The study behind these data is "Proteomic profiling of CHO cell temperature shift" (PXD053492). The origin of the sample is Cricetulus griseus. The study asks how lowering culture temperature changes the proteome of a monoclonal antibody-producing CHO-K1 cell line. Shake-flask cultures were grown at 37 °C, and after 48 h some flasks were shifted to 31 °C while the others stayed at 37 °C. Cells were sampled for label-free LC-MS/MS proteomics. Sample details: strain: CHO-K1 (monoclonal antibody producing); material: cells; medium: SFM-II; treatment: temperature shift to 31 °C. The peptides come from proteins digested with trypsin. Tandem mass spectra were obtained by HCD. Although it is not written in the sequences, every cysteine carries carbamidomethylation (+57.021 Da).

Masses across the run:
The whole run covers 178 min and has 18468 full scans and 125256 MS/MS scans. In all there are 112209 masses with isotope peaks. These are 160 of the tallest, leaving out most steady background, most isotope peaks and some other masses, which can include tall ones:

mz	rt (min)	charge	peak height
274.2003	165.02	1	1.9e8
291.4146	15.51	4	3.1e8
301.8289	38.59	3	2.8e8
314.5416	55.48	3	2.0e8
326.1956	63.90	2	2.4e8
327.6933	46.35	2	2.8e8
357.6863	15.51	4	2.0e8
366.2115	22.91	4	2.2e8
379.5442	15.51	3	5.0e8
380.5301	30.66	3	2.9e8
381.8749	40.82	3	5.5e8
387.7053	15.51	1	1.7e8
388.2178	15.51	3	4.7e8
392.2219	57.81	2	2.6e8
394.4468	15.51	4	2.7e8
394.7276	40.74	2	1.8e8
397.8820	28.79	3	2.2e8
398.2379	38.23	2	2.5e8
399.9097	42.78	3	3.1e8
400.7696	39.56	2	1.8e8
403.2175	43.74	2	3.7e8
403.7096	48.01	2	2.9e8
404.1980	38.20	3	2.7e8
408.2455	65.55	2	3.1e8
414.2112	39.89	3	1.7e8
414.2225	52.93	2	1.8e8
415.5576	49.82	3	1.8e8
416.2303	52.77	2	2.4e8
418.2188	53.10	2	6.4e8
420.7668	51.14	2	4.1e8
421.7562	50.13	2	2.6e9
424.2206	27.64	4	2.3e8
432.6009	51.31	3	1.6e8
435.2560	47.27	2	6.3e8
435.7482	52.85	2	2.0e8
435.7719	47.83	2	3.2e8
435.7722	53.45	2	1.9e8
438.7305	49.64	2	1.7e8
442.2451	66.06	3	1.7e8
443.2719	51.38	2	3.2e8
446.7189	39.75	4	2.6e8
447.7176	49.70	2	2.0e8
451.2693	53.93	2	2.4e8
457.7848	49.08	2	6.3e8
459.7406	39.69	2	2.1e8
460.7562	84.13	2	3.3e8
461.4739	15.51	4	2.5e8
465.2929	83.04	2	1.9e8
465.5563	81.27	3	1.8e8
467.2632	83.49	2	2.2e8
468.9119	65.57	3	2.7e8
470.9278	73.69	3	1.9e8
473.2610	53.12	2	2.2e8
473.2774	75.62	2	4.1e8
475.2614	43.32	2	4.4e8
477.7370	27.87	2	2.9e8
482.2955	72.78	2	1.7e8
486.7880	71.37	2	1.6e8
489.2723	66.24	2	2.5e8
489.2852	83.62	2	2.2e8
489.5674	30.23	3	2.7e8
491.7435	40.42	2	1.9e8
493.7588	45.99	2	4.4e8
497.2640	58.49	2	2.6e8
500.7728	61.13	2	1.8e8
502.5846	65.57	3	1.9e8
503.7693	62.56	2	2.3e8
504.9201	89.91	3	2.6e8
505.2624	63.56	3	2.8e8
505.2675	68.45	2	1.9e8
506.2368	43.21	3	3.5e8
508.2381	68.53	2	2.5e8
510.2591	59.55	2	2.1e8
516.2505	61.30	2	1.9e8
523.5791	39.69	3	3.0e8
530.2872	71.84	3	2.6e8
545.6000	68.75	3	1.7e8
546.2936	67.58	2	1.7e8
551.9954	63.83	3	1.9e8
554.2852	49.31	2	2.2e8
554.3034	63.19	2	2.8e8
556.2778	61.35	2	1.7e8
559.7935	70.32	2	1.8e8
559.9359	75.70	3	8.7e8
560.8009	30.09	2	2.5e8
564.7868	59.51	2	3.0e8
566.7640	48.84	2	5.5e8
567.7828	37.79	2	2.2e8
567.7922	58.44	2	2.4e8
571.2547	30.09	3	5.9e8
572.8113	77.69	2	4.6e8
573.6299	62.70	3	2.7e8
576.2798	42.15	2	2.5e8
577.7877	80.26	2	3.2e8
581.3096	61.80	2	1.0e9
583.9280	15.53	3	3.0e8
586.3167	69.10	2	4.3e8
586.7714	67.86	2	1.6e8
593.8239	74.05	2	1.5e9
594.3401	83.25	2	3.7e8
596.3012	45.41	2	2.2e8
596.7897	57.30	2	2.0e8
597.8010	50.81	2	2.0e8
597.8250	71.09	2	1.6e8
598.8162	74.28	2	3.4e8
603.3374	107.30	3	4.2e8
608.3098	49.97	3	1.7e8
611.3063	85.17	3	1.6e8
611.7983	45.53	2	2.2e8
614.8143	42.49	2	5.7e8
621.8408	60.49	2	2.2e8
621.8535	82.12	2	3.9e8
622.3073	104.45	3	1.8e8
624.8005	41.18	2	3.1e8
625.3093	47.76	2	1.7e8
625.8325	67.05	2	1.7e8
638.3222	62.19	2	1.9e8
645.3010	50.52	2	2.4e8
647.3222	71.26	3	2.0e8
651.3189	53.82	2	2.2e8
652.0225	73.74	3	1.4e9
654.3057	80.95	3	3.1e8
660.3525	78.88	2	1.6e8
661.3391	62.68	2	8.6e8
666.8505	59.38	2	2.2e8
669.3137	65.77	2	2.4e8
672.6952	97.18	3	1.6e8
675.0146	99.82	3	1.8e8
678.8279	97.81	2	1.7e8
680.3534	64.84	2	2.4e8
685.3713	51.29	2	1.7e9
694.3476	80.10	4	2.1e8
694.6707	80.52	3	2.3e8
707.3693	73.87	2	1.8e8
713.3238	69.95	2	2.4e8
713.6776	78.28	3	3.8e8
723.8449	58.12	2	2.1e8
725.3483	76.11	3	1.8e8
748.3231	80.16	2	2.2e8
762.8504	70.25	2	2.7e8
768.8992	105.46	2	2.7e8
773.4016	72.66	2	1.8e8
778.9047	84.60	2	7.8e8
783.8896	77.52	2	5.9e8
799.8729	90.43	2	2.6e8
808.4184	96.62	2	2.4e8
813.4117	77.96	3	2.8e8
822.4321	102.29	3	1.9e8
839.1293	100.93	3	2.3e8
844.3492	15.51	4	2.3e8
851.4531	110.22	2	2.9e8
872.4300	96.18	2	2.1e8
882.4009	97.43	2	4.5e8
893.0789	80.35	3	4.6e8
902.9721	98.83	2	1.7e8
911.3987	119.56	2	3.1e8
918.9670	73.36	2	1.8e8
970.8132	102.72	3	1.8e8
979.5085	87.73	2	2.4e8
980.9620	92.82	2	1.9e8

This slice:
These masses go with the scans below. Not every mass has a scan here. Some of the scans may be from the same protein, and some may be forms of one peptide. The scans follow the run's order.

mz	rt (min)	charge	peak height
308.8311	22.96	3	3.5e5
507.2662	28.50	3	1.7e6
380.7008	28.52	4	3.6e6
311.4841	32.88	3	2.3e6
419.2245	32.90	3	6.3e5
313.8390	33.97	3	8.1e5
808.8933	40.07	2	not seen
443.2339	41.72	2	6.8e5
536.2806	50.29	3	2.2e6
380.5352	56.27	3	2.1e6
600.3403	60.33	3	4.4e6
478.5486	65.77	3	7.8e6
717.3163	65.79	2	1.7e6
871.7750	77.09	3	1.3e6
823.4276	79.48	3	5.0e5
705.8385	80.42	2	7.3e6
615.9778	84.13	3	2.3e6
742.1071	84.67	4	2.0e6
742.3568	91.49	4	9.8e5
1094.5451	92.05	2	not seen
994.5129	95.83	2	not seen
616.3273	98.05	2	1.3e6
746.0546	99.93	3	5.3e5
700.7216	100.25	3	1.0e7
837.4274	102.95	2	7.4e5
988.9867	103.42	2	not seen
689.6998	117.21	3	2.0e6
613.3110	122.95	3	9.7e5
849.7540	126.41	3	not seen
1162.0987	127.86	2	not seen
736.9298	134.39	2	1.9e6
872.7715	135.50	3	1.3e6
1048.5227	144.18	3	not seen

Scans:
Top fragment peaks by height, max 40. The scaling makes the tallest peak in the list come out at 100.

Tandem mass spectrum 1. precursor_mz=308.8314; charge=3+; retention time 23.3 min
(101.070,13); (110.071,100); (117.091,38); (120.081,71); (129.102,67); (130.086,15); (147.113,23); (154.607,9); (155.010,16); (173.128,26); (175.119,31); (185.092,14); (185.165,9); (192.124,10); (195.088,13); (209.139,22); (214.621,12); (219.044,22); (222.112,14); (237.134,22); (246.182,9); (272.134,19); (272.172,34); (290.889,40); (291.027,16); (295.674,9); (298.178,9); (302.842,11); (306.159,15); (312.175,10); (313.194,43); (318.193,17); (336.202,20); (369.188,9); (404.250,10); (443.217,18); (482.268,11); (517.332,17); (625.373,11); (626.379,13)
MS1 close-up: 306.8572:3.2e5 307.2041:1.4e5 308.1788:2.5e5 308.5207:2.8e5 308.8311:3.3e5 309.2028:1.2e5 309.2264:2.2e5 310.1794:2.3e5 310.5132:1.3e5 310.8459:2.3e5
Identified fragments:
175.12 y1
306.16 y2
443.22 y3
222.11 y3++
272.13 b2
369.19 b3
482.27 b4
110.07 H immonium
Suggested sequence: RDPLHMR (confidence 0.99)

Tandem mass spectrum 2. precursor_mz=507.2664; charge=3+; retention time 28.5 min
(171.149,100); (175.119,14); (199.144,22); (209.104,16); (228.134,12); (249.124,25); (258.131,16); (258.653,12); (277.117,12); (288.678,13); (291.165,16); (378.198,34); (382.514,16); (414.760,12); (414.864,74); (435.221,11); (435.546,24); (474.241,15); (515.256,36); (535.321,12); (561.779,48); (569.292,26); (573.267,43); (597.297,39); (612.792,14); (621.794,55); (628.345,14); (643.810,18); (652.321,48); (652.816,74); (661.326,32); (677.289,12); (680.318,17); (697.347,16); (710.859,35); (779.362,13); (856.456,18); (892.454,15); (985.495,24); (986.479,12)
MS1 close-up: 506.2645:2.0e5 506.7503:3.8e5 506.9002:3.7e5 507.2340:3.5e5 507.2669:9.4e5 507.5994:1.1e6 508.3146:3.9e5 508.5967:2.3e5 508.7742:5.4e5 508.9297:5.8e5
Identified fragments:
291.17 y3
378.20 y4
515.26 y5
258.13 y5++
628.35 y6
856.46 y8
985.50 y9
561.78 y10++
597.30 y11++
661.33 y12++
710.86 y13++
474.24 y13+++
199.14 b2
779.36 b7
892.45 b8
249.12 y5-H2O++
652.32 y12-H2O++
652.82 y12-NH3++
171.15 a2
209.10 int(AH)
228.13 int(VQ)
Suggested sequence: VVQAHEDIIHSSGK (confidence 0.99)

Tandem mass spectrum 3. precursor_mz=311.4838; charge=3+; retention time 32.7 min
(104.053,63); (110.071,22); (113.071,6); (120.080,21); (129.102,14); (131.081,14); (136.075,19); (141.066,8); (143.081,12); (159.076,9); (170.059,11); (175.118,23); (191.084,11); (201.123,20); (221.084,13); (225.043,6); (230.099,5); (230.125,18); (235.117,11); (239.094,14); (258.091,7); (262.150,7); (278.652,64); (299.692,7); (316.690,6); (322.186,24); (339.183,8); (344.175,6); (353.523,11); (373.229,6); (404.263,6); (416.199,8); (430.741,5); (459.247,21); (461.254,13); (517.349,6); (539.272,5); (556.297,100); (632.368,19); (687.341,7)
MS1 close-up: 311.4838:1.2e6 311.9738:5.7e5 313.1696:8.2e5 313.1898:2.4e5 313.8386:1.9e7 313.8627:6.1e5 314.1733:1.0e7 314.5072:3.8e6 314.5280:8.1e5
Identified fragments:
175.12 y1
322.19 y2
459.25 y3
230.13 y3++
556.30 y4
278.65 y4++
687.34 y5
344.18 y5++
416.20 y7++
159.08 b2
539.27 y4-NH3
141.07 b2-H2O
131.08 a2
235.12 int(PH)
104.05 M immonium
110.07 H immonium
120.08 F immonium
Suggested sequence: TGSMPHFR (confidence 0.99)

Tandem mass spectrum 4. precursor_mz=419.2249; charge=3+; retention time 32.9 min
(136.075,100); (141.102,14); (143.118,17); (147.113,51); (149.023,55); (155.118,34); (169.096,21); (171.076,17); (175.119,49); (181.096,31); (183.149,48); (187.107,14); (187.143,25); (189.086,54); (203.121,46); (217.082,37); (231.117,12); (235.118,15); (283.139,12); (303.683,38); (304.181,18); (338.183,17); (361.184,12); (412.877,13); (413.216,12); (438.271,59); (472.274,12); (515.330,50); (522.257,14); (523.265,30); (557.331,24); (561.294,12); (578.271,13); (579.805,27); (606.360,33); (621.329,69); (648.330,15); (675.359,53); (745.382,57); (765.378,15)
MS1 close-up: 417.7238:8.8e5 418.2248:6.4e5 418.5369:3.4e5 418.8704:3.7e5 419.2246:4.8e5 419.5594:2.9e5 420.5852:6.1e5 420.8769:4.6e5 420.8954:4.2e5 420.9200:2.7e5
Identified fragments:
175.12 y1
361.18 y3
181.10 y3++
561.29 y5
648.33 y6
745.38 y7
523.27 y10++
579.81 y11++
765.38 b8-NH3
183.15 a2
413.22 precursor-H2O+++
Suggested sequence: PIGDKPSSIADR (confidence 0.99)

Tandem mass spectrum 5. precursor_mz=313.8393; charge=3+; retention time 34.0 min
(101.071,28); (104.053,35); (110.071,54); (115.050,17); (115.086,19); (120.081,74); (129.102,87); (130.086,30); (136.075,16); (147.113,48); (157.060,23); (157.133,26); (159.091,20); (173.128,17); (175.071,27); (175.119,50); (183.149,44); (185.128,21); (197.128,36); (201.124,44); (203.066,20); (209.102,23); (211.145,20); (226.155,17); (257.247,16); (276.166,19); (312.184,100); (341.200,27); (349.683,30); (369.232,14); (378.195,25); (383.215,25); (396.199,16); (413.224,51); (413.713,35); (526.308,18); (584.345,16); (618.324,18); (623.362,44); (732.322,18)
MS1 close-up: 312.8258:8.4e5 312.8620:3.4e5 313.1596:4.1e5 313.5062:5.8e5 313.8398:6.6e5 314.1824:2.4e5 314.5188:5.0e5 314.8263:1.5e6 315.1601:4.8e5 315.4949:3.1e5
Identified fragments:
175.12 y1
276.17 y2
413.22 y3
526.31 y4
623.36 y5
312.18 y5++
203.07 b2
396.20 y3-NH3
175.07 a2
110.07 H immonium
Suggested sequence: SDLPIHTR picked at isotope +1 (confidence 0.99)

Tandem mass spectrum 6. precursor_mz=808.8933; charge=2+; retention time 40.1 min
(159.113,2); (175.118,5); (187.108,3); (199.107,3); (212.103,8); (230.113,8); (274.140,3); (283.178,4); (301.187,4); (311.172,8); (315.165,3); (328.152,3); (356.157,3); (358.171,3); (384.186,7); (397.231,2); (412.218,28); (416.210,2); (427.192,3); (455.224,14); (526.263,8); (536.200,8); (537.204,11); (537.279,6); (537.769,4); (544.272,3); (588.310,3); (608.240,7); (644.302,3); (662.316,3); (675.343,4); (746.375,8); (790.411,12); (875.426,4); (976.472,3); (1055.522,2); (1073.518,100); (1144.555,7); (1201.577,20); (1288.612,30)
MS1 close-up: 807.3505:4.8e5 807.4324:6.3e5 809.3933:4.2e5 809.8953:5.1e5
Identified fragments:
175.12 y1
588.31 y5
675.34 y6
746.38 y7
875.43 y8
976.47 y9
1073.52 y10
1144.56 y11
1201.58 y12
1288.61 y13
230.11 b3
416.21 b5
544.27 b7
212.10 b3-H2O
311.17 b4-H2O
455.22 b6-H2O
526.26 b7-H2O
159.11 int(SV-CO)
187.11 int(SV)
199.11 int(PT)
274.14 int(SVS)
315.17 int(VSGA)
328.15 int(PTE)
Suggested sequence: AASVSGAPTEASGEQVR (confidence 0.99)

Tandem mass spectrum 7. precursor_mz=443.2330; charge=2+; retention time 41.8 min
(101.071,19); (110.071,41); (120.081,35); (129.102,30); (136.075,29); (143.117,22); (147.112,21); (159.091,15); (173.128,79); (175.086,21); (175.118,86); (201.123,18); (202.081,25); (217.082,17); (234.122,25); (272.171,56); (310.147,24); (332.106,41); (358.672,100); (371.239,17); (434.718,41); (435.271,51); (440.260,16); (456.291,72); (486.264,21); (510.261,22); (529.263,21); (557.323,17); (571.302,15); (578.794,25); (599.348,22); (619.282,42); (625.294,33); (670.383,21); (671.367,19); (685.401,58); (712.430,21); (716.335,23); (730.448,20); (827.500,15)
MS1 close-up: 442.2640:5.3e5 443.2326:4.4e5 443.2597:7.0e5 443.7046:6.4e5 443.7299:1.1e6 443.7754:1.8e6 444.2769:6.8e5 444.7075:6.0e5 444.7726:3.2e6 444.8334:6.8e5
Identified fragments:
175.12 y1
272.17 y2
440.26 y4
571.30 y5
202.08 b2
434.72 precursor-NH3++
Suggested sequence: SNLMAPPR (confidence 0.98)

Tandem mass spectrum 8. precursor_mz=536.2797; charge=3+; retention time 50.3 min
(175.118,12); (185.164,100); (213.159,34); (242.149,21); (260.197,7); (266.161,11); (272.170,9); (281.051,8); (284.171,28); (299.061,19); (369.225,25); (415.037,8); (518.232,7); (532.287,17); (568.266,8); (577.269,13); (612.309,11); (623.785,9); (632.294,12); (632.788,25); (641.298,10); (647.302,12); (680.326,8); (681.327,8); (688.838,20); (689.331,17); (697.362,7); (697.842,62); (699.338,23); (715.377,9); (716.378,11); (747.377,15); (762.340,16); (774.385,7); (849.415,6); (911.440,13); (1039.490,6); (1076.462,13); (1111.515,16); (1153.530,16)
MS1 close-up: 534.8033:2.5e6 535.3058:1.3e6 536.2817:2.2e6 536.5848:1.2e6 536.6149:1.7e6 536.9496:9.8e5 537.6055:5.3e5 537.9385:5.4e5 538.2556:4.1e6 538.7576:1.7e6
Identified fragments:
284.17 y2
774.39 y6
911.44 y7
1039.49 y9
1153.53 y10
577.27 y10++
641.30 y11++
697.84 y12++
747.38 y13++
213.16 b2
266.16 y2-H2O
568.27 y10-H2O++
632.29 y11-H2O++
632.79 y11-NH3++
688.84 y12-H2O++
689.33 y12-NH3++
185.16 a2
242.15 int(LQ)
Suggested sequence: LVLQNGAHEVFDHK (confidence 0.99)

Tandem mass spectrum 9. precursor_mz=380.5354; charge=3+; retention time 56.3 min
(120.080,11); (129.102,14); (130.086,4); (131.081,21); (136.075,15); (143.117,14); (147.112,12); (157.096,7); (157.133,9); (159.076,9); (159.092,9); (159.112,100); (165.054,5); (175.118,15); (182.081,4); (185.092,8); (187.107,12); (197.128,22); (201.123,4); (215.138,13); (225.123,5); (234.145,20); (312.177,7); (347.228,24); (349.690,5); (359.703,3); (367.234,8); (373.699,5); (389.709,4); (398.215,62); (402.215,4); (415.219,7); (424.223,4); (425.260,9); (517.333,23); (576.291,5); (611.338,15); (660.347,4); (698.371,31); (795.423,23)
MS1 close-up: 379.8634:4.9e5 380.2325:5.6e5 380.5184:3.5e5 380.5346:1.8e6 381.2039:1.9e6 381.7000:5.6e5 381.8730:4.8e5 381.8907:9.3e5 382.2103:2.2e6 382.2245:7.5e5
Identified fragments:
175.12 y1
312.18 y2
425.26 y3
611.34 y4
698.37 y5
349.69 y5++
795.42 y6
398.22 y6++
187.11 b2
159.11 a2
131.08 int(SA-CO)
157.10 int(PS-CO)
159.08 int(SA)
185.09 int(PS)
159.09 W immonium
Suggested sequence: SVSAPSWLHR (confidence 0.99)

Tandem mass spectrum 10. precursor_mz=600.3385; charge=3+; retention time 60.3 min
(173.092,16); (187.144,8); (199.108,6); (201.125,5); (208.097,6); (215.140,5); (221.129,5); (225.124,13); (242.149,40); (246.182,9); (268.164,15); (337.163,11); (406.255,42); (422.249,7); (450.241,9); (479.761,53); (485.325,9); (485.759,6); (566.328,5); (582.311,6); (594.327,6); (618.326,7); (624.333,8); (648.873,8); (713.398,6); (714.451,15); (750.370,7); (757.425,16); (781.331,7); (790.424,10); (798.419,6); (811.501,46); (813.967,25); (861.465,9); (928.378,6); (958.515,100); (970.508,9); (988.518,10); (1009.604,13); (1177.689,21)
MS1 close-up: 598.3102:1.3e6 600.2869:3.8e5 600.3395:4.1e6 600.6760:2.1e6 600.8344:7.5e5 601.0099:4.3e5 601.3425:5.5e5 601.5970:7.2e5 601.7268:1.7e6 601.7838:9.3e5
Identified fragments:
246.18 y2
714.45 y7
811.50 y8
406.26 y8++
1009.60 y10
1177.69 y12
757.43 y15++
813.97 y16++
173.09 b2
790.42 b8
988.52 b10
648.87 y13-H2O++
713.40 y14-NH3++
268.16 b3-H2O
970.51 b10-H2O
485.76 b10-H2O++
187.14 int(TL-CO)
199.11 int(PT)
215.14 int(TL)
337.16 int(AQH)
566.33 int(PLANAV)
594.33 int(PTPLAN)
Suggested sequence: ATLAQHPAPTPLANAVVK (confidence 0.90)

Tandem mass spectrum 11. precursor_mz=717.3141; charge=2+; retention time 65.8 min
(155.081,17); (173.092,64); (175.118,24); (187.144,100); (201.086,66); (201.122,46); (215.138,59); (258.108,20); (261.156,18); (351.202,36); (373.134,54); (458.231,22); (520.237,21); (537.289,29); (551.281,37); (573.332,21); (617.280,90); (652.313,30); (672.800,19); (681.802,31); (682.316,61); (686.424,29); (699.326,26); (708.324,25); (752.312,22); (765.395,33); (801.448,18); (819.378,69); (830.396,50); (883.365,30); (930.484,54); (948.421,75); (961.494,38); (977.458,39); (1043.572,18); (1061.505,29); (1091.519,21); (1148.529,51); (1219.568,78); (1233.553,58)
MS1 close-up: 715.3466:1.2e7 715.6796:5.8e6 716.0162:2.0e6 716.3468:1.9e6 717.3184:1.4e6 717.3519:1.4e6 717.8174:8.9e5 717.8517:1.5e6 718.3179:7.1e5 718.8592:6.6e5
Identified fragments:
351.20 y3
551.28 y5
682.32 y6
819.38 y7
948.42 y8
1061.51 y9
1233.55 y11
617.28 y11++
681.80 y12++
201.09 b2
258.11 b3
373.13 b4
752.31 b7
883.37 b8
672.80 y12-H2O++
173.09 a2
Suggested sequence: AEGDIEHMAEGFK (confidence 0.90)
Another precursor seems to contribute: TLAGNFNPVSEER/2 at m/z 717.35, with y1 175.12, b2 215.14, y4 520.24, y7 830.40, y10 1148.53, y11 1219.57

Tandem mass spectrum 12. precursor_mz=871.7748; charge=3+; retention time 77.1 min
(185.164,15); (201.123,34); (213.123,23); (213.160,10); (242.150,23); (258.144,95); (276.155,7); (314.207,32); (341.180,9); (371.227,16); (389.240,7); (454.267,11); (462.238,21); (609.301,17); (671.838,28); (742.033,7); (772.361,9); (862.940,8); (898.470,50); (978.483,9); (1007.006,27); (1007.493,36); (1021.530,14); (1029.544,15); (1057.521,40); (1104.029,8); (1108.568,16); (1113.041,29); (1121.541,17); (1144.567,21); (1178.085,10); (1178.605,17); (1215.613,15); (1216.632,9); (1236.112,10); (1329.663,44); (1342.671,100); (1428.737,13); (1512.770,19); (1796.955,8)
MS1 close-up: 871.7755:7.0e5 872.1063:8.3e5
Identified fragments:
276.16 y2
389.24 y3
1021.53 y9
1108.57 y10
1342.67 y12
671.84 y12++
1512.77 y14
898.47 y17++
978.48 y18++
1007.01 y19++
1057.52 y20++
1121.54 y21++
1178.09 y22++
258.14 b3
371.23 b4
1113.04 y21-NH3++
1104.03 b22-NH3++
185.16 int(VL-CO)
213.16 int(VL)
242.15 int(LQ)
341.18 int(PSVG)
454.27 int(PSVGI)
Suggested sequence: SAVLQTGCPSVGIPHSGYVNAQLEK picked at isotope +1 (confidence 0.99)

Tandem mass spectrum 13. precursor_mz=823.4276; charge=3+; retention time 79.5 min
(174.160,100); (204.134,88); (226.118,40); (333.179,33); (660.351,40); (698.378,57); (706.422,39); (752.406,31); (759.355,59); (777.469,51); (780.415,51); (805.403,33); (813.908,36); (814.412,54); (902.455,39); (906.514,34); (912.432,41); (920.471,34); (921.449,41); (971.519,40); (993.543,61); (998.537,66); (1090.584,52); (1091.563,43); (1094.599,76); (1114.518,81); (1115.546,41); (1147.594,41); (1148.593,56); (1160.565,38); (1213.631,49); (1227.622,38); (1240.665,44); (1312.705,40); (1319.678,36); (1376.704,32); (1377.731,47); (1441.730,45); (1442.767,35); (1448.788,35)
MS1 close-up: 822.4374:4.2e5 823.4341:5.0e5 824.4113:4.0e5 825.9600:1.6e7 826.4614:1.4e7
Identified fragments:
706.42 y6
777.47 y7
906.51 y8
993.54 y9
1094.60 y10
1319.68 y12
660.35 y12++
1376.70 y13
920.47 b10
1090.58 b12
1147.59 b13
971.52 y20-H2O++
902.46 b10-H2O
1227.62 b14-NH3
226.12 int(AGP)
1148.59 b13 M+1
Suggested sequence: AHLQGPTGASVAGPQTSEAFAITVR picked at isotope +2 (confidence 0.90)

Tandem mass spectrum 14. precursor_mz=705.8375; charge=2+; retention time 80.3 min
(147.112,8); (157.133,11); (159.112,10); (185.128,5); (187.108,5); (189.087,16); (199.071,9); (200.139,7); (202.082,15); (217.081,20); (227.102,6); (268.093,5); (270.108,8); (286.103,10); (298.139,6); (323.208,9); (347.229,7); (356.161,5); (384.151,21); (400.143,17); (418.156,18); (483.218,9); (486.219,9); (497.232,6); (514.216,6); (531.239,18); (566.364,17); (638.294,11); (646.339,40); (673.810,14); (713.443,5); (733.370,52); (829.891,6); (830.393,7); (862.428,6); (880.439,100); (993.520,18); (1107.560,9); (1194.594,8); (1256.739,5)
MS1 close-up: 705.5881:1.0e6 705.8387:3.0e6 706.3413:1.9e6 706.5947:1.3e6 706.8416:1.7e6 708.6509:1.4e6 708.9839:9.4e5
Identified fragments:
147.11 y1
347.23 y3
646.34 y6
733.37 y7
880.44 y8
993.52 y9
1107.56 y10
1194.59 y11
217.08 b2
418.16 b4
531.24 b5
862.43 y8-H2O
199.07 b2-H2O
286.10 b3-H2O
400.14 b4-H2O
514.22 b5-NH3
189.09 a2
202.08 int(SN)
Suggested sequence: DTSNIFSPSDSLK (confidence 0.99)

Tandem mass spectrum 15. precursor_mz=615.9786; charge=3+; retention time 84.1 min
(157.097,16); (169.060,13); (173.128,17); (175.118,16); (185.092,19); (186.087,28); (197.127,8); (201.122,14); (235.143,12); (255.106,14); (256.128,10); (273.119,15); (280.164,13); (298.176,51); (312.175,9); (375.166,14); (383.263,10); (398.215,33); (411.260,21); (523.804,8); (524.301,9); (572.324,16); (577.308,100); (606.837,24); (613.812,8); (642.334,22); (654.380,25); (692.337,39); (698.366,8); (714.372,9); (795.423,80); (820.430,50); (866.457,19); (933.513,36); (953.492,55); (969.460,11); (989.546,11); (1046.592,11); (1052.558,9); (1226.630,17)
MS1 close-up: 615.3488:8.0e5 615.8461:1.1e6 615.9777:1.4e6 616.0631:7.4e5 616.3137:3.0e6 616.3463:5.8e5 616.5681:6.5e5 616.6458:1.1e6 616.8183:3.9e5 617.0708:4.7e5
Relative to scan 9, this peptide measures about 706.33 Da heavier. Shared peaks include that scan's y1, y2, y5, y6 and y6++.
Identified fragments:
175.12 y1
312.18 y2
698.37 y5
795.42 y6
398.22 y6++
866.46 y7
953.49 y8
1052.56 y9
1226.63 y11
613.81 y11++
186.09 b2
273.12 b3
169.06 b2-NH3
255.11 b3-H2O
256.13 int(SAP)
Suggested sequence: ANSFTVSSVSAPSWLHR (confidence 0.99)

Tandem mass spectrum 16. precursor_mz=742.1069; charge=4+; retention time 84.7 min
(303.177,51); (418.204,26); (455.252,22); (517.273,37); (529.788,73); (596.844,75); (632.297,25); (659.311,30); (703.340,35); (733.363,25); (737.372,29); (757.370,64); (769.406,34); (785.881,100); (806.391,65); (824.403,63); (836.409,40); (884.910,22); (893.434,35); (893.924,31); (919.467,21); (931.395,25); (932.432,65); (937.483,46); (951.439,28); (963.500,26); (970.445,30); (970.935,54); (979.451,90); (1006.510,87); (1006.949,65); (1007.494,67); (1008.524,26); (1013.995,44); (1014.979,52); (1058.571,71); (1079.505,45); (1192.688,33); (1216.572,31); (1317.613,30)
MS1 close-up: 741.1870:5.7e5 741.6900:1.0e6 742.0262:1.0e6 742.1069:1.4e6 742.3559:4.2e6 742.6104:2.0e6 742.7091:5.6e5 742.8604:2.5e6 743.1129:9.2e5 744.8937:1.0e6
Identified fragments:
303.18 y3
418.20 y4
517.27 y5
632.30 y6
703.34 y7
932.43 y9
1079.51 y10
1216.57 y11
1317.61 y12
659.31 y12++
757.37 y14++
785.88 y15++
836.41 y16++
893.43 y17++
979.45 y19++
1014.98 y20++
737.37 b7
824.40 b8
937.48 b9
1008.52 b10
884.91 y17-NH3++
970.45 y19-H2O++
970.94 y19-NH3++
806.39 b8-H2O
919.47 b9-H2O
Suggested sequence: APHNGFLSLAGDNTGPVTHFTQADVDAGR (confidence 0.99)

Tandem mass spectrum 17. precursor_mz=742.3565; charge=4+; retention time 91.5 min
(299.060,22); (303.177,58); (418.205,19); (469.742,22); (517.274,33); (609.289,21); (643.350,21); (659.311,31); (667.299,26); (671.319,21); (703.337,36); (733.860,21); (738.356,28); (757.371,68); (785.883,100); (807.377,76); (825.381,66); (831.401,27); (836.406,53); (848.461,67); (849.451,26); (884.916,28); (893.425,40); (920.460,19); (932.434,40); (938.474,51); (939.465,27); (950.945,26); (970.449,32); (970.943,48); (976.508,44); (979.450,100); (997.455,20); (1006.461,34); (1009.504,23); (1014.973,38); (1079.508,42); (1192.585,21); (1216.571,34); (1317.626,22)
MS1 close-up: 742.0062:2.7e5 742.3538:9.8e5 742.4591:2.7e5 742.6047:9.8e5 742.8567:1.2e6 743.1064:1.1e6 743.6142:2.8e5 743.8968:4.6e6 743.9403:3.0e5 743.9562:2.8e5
Against scan 16, the neutral mass is about 1.00 Da heavier. Recurring here: scan 16's y12, y12++, y14++, y15++, y16++, y17++, y19++ and y20++. Moved by the same mass: scan 16's b7 to 738.36, b9 to 938.47, b10 to 1009.50.
Identified fragments:
303.18 y3
418.21 y4
517.27 y5
703.34 y7
831.40 y8
932.43 y9
1079.51 y10
1216.57 y11
1317.63 y12
659.31 y12++
757.37 y14++
785.88 y15++
836.41 y16++
893.43 y17++
950.95 y18++
979.45 y19++
1014.97 y20++
738.36 b7
825.38 b8
938.47 b9
469.74 b9++
1009.50 b10
884.92 y17-NH3++
970.45 y19-H2O++
970.94 y19-NH3++
1006.46 y20-NH3++
807.38 b8-H2O
920.46 b9-H2O
Suggested sequence: APHN[+0.9840]GFLSLAGDNTGPVTHFTQADVDAGR (confidence 0.90)

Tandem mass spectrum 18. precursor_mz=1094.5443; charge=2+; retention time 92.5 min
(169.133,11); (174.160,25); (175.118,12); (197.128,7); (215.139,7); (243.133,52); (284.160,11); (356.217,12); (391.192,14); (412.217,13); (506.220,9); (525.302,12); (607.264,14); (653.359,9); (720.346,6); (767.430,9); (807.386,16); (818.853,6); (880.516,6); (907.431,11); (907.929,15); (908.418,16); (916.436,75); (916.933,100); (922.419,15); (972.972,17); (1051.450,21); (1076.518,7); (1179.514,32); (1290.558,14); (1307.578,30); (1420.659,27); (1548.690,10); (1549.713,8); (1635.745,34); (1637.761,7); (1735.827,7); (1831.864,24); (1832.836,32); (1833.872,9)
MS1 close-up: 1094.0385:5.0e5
Identified fragments:
175.12 y1
391.19 y3
506.22 y4
607.26 y5
720.35 y6
807.39 y7
922.42 y8
1051.45 y9
1179.51 y10
1307.58 y11
1420.66 y12
1548.69 y13
1635.75 y14
1831.86 y16
916.44 y16++
972.97 y17++
243.13 b2
356.22 b3
767.43 b7
880.52 b8
1290.56 y11-NH3
907.43 y16-H2O++
907.93 y16-NH3++
215.14 a2
169.13 int(PV-CO)
197.13 int(PV)
284.16 int(PVS)
412.22 int(PVSQ)
525.30 int(PVSQL)
653.36 int(PVSQLQ)
916.93 y16++ M+1
Suggested sequence: LEIPVSQLQQEDSLTDSER picked at isotope +1 (confidence 0.99)

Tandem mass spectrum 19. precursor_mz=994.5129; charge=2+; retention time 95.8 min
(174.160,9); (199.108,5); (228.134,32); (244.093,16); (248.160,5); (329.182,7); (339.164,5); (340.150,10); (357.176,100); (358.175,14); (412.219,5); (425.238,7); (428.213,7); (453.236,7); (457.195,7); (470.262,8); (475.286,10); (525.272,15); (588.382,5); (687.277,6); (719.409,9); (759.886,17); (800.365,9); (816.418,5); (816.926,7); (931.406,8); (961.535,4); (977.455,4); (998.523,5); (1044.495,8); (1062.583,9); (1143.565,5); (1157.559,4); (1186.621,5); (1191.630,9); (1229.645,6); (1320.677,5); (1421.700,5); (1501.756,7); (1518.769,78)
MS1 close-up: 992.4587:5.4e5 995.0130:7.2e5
Identified fragments:
248.16 y2
475.29 y4
719.41 y6
961.54 y8
1062.58 y9
1191.63 y10
1320.68 y11
1421.70 y12
1518.77 y13
759.89 y13++
816.42 y14++
228.13 b2
357.18 b3
470.26 b4
1501.76 y13-NH3
339.16 b3-H2O
340.15 b3-NH3
453.24 b4-NH3
329.18 a3
199.11 int(PT)
244.09 int(NE)
457.20 int(PTEE)
687.28 int(PTEETE)
816.93 y14++ M+1
Suggested sequence: INELPTEETEIMIVQTK (confidence 0.99)

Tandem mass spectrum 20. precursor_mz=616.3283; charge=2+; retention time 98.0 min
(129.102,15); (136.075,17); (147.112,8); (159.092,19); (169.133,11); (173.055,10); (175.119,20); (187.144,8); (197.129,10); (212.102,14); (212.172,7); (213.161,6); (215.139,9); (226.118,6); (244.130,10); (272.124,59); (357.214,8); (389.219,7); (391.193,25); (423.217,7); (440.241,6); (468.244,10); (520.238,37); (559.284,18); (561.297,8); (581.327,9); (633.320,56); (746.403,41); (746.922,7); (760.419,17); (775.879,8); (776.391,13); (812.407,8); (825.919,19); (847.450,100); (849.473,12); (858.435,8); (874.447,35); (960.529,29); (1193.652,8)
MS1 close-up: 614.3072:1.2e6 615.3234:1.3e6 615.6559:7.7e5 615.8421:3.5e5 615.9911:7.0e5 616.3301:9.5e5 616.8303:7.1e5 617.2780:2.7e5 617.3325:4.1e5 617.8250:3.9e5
Identified fragments:
175.12 y1
391.19 y3
520.24 y4
633.32 y5
746.40 y6
847.45 y7
960.53 y8
173.06 b2
272.12 b3
468.24 b5-H2O
581.33 b6-H2O
244.13 a3
187.14 int(LT-CO)
197.13 int(LT-H2O)
213.16 int(VL)
215.14 int(LT)
Suggested sequence: GDVLTLLESER (confidence 0.99)

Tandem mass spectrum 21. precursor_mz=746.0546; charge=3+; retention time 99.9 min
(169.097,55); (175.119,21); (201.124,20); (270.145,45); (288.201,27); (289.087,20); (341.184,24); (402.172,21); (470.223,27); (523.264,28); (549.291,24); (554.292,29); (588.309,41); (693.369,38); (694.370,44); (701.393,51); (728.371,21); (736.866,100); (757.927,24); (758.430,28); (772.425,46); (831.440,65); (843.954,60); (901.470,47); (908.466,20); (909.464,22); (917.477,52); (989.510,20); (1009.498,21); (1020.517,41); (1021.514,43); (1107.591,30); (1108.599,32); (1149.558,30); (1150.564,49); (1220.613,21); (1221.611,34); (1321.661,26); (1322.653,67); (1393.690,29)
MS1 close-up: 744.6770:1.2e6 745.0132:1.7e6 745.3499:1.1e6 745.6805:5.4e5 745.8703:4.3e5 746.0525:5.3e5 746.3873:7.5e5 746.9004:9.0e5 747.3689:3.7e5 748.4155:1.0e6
Identified fragments:
175.12 y1
288.20 y2
588.31 y5
701.39 y6
772.43 y7
901.47 y8
1009.50 b10
917.48 b18++
909.46 y17-H2O++
908.47 b18-H2O++
Suggested sequence: NGTKPPLGEDVNLEAIANDLR (confidence 0.90)

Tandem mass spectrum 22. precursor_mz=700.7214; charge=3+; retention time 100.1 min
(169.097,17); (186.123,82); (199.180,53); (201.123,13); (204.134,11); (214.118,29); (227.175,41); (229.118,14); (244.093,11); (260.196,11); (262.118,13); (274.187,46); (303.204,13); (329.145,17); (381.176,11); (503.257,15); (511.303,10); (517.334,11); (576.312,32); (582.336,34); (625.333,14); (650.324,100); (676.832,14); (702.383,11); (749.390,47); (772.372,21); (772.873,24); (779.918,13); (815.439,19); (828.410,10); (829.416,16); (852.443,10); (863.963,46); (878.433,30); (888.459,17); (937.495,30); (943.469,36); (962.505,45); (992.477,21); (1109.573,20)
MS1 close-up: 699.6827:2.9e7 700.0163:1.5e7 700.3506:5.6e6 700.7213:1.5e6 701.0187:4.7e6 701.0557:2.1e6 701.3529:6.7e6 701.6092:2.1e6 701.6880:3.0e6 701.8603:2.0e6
Identified fragments:
204.13 y2
303.20 y3
517.33 y5
779.92 y14++
815.44 y15++
863.96 y16++
576.31 y16+++
937.50 y17++
625.33 y17+++
227.18 b2
186.12 y2-H2O
199.18 a2
Suggested sequence: IIFPAAEDKEQDLITIVGK (confidence 0.90)

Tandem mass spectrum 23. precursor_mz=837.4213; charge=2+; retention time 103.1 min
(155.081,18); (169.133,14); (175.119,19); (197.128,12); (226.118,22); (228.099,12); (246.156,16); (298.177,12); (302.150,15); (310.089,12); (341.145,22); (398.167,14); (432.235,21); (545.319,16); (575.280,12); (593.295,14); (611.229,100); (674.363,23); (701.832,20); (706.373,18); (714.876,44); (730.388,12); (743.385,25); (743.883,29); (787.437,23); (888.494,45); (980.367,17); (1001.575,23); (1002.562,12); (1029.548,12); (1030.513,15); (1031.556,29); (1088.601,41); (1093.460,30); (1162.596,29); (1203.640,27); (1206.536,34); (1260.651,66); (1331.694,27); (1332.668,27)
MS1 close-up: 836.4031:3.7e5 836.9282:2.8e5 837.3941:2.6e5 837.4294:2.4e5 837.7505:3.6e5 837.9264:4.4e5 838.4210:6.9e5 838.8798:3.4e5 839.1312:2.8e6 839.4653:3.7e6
Identified fragments:
175.12 y1
246.16 y2
432.24 y3
545.32 y4
674.36 y5
787.44 y6
888.49 y7
1001.58 y8
1088.60 y9
1203.64 y10
1260.65 y11
1331.69 y12
714.88 y13++
743.39 y14++
228.10 b3-H2O
155.08 int(GP)
226.12 int(GPA)
341.15 int(PAGD)
743.88 y14++ M+1
Suggested sequence: STGPAGDSLTLELWAR (confidence 0.99)

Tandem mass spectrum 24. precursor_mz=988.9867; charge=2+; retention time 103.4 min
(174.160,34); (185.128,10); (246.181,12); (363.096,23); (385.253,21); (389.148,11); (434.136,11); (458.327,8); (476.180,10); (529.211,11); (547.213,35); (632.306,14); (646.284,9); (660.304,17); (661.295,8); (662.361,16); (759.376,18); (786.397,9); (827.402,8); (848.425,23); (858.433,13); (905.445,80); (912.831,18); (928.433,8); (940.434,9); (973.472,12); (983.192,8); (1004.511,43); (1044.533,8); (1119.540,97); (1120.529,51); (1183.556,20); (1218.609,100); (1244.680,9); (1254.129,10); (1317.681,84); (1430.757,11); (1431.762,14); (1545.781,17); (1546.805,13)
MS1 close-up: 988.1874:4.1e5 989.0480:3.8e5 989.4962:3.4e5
Identified fragments:
385.25 y3
662.36 y5
848.43 y7
905.45 y8
1004.51 y9
1119.54 y10
1218.61 y11
1317.68 y12
1430.76 y13
1545.78 y14
185.13 b2
547.21 b5
660.30 b6
759.38 b7
858.43 b8
973.47 b9
529.21 b5-H2O
632.31 a6
363.10 int(SCD)
389.15 int(CDI)
434.14 int(ASCD)
476.18 int(SCDI)
1431.76 y13 M+1
Suggested sequence: LASCDIVVDVGGEYNPLR (confidence 0.99)

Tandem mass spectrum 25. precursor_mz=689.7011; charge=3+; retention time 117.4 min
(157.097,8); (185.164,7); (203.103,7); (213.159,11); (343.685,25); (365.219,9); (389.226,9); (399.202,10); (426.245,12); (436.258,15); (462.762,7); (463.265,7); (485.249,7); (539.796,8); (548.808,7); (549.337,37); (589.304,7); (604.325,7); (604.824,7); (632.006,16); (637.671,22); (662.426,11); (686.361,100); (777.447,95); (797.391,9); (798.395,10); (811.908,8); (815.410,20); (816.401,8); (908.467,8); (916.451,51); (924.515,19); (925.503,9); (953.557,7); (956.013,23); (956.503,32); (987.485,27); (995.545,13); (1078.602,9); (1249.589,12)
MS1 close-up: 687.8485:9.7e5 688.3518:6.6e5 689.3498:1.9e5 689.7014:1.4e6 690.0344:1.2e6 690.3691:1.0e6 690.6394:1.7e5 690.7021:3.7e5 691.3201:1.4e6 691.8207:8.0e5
Identified fragments:
426.25 y4
589.30 y5
686.36 y6
343.69 y6++
815.41 y7
916.45 y8
987.49 y9
1249.59 y11
956.01 y18++
637.67 y18+++
157.10 b2
797.39 y7-H2O
399.20 y7-H2O++
485.25 y9-H2O++
365.22 int(VPPA)
436.26 int(PPAVA)
549.34 int(PPAVAL)
Suggested sequence: GVPPAVALLDFATEPYHAAK (confidence 0.90)

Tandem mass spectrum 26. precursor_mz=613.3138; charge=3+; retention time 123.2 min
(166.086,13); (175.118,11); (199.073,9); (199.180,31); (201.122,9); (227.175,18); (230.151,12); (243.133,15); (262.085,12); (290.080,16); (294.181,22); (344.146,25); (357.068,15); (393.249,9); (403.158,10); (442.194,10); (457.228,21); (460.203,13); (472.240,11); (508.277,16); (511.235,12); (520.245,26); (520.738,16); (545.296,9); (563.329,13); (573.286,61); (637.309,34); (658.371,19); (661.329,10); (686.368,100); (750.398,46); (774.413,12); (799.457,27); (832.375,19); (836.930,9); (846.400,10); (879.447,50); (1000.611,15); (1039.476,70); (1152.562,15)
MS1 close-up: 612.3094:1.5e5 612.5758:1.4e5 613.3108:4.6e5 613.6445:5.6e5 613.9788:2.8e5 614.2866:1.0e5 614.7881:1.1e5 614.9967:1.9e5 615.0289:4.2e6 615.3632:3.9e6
Identified fragments:
294.18 y2
393.25 y3
508.28 y4
637.31 y5
750.40 y6
879.45 y7
1039.48 y8
520.25 y8++
1152.56 y9
230.15 b2
460.20 b4
573.29 b5
686.37 b6
799.46 b7
846.40 b14++
511.24 y8-H2O++
442.19 b4-H2O
545.30 a5
658.37 a6
199.18 int(II-CO)
227.18 int(II)
243.13 int(EI)
262.09 int(CE-CO)
290.08 int(CE)
344.15 int(DDI)
457.23 int(DDII)
472.24 int(KDDI)
Suggested sequence: TKDDIIICEIEDVFK (confidence 0.99)

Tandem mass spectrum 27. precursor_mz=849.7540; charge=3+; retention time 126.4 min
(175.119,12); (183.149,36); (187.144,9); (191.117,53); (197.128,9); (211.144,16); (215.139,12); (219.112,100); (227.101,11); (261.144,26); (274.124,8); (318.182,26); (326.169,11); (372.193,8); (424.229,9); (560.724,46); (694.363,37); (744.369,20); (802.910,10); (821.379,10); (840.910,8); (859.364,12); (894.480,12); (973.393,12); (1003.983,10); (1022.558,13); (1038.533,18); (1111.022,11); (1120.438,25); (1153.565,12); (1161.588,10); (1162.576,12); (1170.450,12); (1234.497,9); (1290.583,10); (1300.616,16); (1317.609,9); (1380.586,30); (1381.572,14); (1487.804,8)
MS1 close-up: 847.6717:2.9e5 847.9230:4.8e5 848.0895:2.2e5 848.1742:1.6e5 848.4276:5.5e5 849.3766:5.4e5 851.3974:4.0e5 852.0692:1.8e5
Identified fragments:
175.12 y1
694.36 y6
894.48 y8
1038.53 y10
1153.57 y11
215.14 b2
197.13 b2-H2O
187.14 a2
Suggested sequence: LTLNVMVDDFVFDGSSLPADVHR (confidence 0.90)

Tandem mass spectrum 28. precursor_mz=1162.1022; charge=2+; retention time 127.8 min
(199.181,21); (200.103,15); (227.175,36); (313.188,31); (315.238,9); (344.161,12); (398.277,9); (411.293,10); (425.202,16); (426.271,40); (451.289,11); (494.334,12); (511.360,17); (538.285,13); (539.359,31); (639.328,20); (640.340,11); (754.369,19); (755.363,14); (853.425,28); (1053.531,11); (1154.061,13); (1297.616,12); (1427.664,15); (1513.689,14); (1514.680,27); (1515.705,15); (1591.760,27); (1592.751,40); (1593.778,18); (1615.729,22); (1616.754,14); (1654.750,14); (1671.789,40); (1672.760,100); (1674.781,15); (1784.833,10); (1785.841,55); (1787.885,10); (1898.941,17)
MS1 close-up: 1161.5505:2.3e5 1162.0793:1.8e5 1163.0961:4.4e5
Identified fragments:
425.20 y3
538.29 y4
639.33 y5
754.37 y6
853.43 y7
1053.53 y9
1297.62 y11
1513.69 y13
1671.79 y15
1784.83 y16
227.18 b2
426.27 b4
539.36 b5
1654.75 y15-NH3
199.18 a2
398.28 a4
511.36 a5
313.19 int(LAQ)
Suggested sequence: LLAQLLGTSEEDSIVDTLYDK (confidence 0.90)

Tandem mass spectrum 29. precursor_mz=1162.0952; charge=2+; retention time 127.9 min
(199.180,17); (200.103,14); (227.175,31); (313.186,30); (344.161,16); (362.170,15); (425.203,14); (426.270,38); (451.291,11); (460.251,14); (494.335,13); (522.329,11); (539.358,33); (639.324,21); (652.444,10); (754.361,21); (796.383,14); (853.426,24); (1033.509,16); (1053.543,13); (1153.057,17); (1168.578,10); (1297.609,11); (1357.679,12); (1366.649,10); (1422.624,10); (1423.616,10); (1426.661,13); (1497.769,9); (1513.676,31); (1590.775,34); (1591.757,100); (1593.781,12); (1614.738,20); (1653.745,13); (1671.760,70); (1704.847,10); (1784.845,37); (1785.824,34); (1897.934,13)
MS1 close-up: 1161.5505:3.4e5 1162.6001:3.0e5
Same precursor as scan 28 and at about the same time. Shared peaks include that scan's y5, y6, y7, y9, y11, y13, y15 and y16.
Identified fragments:
425.20 y3
639.32 y5
754.36 y6
853.43 y7
1053.54 y9
1168.58 y10
1297.61 y11
1426.66 y12
1513.68 y13
1614.74 y14
1671.76 y15
1784.85 y16
1897.93 y17
227.18 b2
426.27 b4
539.36 b5
652.44 b6
1357.68 b13
1653.75 y15-H2O
522.33 b5-NH3
199.18 a2
200.10 int(AQ)
313.19 int(LAQ)
Suggested sequence: LLAQLLGTSEEDSIVDTLYDK (confidence 0.99)

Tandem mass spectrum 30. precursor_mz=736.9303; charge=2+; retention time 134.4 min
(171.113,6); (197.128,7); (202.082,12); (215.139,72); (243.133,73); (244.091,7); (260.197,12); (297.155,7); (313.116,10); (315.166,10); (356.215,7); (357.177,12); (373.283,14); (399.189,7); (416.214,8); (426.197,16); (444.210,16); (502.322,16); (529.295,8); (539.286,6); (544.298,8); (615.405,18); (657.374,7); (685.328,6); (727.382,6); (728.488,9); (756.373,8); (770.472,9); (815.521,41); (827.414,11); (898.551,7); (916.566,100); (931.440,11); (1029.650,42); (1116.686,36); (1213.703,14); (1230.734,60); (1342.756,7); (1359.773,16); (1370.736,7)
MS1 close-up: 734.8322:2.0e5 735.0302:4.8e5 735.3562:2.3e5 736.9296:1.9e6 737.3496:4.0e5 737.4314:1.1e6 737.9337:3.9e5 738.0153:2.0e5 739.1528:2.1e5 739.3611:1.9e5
Identified fragments:
260.20 y2
373.28 y3
502.32 y4
615.41 y5
728.49 y6
815.52 y7
916.57 y8
1029.65 y9
1116.69 y10
1230.73 y11
1359.77 y12
243.13 b2
357.18 b3
444.21 b4
898.55 y8-H2O
1213.70 y11-NH3
1342.76 y12-NH3
426.20 b4-H2O
539.29 b5-H2O
215.14 a2
416.21 a4
202.08 int(NS)
244.09 int(EN)
297.16 int(NSL-H2O)
315.17 int(NSL)
356.22 int(LLE)
Suggested sequence: IENSLTSLLELLK (confidence 0.99)

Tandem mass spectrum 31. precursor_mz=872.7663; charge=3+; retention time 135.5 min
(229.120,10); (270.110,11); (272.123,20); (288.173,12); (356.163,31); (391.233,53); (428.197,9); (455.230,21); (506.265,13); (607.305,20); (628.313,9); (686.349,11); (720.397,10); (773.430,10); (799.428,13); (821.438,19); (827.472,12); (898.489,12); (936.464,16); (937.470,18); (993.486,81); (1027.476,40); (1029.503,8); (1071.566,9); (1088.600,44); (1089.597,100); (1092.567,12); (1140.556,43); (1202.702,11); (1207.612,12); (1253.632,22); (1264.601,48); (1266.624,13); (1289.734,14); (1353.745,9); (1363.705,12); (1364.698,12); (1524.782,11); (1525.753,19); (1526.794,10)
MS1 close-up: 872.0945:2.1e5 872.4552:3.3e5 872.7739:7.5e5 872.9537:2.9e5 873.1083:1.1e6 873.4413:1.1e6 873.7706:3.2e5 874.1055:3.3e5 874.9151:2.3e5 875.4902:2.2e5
Identified fragments: -
Suggested sequence: none found

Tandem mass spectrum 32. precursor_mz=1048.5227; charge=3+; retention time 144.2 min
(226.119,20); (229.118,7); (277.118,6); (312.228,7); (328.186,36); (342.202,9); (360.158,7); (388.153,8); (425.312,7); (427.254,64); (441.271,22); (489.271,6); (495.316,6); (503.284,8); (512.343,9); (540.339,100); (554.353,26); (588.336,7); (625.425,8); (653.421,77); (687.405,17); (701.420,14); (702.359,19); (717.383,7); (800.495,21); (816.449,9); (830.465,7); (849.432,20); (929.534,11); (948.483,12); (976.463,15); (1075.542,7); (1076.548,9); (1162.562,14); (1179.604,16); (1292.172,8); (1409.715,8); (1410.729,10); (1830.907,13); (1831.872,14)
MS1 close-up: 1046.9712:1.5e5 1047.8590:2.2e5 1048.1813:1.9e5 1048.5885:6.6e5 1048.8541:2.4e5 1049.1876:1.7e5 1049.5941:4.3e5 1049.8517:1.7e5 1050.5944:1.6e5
Identified fragments:
702.36 y6
849.43 y7
948.48 y8
1076.55 y9
1409.72 y12
342.20 b3
441.27 b4
554.35 b5
1162.56 b10
1075.54 y19-H2O++
328.19 int(LDV)
1410.73 y12 M+1
Suggested sequence: LLDVLCEMTSNTELLGYLQVFPGLMER picked at isotope +2 (confidence 0.70) / LLDVLCEMTSN[+0.9840]TELLGYLQVFPGLMER picked at isotope +1 (confidence 0.20)
Either deamidation, or the instrument picked a heavier isotope.

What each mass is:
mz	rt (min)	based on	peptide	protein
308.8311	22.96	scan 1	RDPLHMR	Rtn4ip1
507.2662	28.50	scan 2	VVQAHEDIIHSSGK	Cryz
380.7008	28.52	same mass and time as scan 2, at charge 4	VVQAHEDIIHSSGK	Cryz
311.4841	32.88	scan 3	TGSMPHFR	Cspg4
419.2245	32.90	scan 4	PIGDKPSSIADR	Samm50
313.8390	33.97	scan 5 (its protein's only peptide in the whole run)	SDLPIHTR picked at isotope +1	Zinc finger, C2H2-like containing protein (A0A061I3H5) (rests on one peptide)
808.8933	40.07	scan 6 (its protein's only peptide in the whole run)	AASVSGAPTEASGEQVR	Zinc finger, C2H2-like containing protein (A0A061I3H5) (rests on one peptide)
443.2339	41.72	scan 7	SNLMAPPR	Myg1
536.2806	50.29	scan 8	LVLQNGAHEVFDHK	Cryz
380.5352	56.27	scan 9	SVSAPSWLHR	Hdlbp
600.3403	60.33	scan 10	ATLAQHPAPTPLANAVVK	Myg1
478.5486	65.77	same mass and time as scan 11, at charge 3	AEGDIEHMAEGFK	Atxn10
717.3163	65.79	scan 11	AEGDIEHMAEGFK	Atxn10
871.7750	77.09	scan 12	SAVLQTGCPSVGIPHSGYVNAQLEK picked at isotope +1	Vps18
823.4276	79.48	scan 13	AHLQGPTGASVAGPQTSEAFAITVR picked at isotope +2	Cspg4
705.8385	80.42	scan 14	DTSNIFSPSDSLK	Atxn10
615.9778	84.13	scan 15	ANSFTVSSVSAPSWLHR	Hdlbp
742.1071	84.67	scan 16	APHNGFLSLAGDNTGPVTHFTQADVDAGR	Cspg4
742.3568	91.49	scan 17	APHN[+0.9840]GFLSLAGDNTGPVTHFTQADVDAGR	Cspg4
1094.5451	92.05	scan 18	LEIPVSQLQQEDSLTDSER picked at isotope +1	Tight junction-associated protein 1 (A0A061IQH4)
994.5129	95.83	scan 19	INELPTEETEIMIVQTK	Brd4
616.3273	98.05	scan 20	GDVLTLLESER	Rps28
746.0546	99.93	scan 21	NGTKPPLGEDVNLEAIANDLR	Nvl
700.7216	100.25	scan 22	IIFPAAEDKEQDLITIVGK	Hdlbp
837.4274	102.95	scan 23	STGPAGDSLTLELWAR	Cspg4
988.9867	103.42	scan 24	LASCDIVVDVGGEYNPLR	Myg1
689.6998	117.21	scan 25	GVPPAVALLDFATEPYHAAK	Cspg4
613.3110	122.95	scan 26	TKDDIIICEIEDVFK	Samm50
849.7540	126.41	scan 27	LTLNVMVDDFVFDGSSLPADVHR	Lipid scramblase CLPTM1L (G3IKL1)
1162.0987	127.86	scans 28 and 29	LLAQLLGTSEEDSIVDTLYDK	Myg1
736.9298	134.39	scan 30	IENSLTSLLELLK	Naa25
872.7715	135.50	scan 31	not assigned	-
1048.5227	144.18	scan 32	LLDVLCEMTSNTELLGYLQVFPGLMER picked at isotope +2 (uncertain)	Atxn10

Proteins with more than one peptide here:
- Scans 2 and 8: 2 peptides of Quinone oxidoreductase (Cryz, A0A061INT9). These scans cover residues 188-201 and 308-321 of its 329 residues.
- Scans 3, 13, 16, 17, 23 and 25: 5 peptides of Chondroitin sulfate proteoglycan 4 (Cspg4, A0A9J7JMH9). These scans cover residues 1803-1827, 1876-1904, 2078-2085 and 2135-2170 of its 2323 residues.
- Scans 4 and 26: 2 peptides of Sorting and assembly machinery component 50 homolog (Samm50, A0A9J7JBV5). These scans cover residues 58-72 and 325-336 of its 469 residues.
- Scans 5 and 6: 2 peptides of Zinc finger, C2H2-like containing protein (H671_5g14817, A0A061I3H5). These scans cover residues 680-687 and 709-725 of its 2298 residues.
- Scans 7, 10, 24, 28 and 29: 4 peptides of MYG1 exonuclease isoform X1 (Myg1, G3HV49). These scans cover residues 39-46, 85-102, 143-163 and 364-381 of its 381 residues.
- Scans 9, 15 and 22: 3 peptides of Vigilin (Hdlbp, G3H4V0). These scans cover residues 361-377 and 761-779 of its 1268 residues.
- Scans 11, 14 and 32: 3 peptides of Ataxin-10 (Atxn10, A0A9J7F631). These scans cover residues 306-332 and 346-371 of its 523 residues.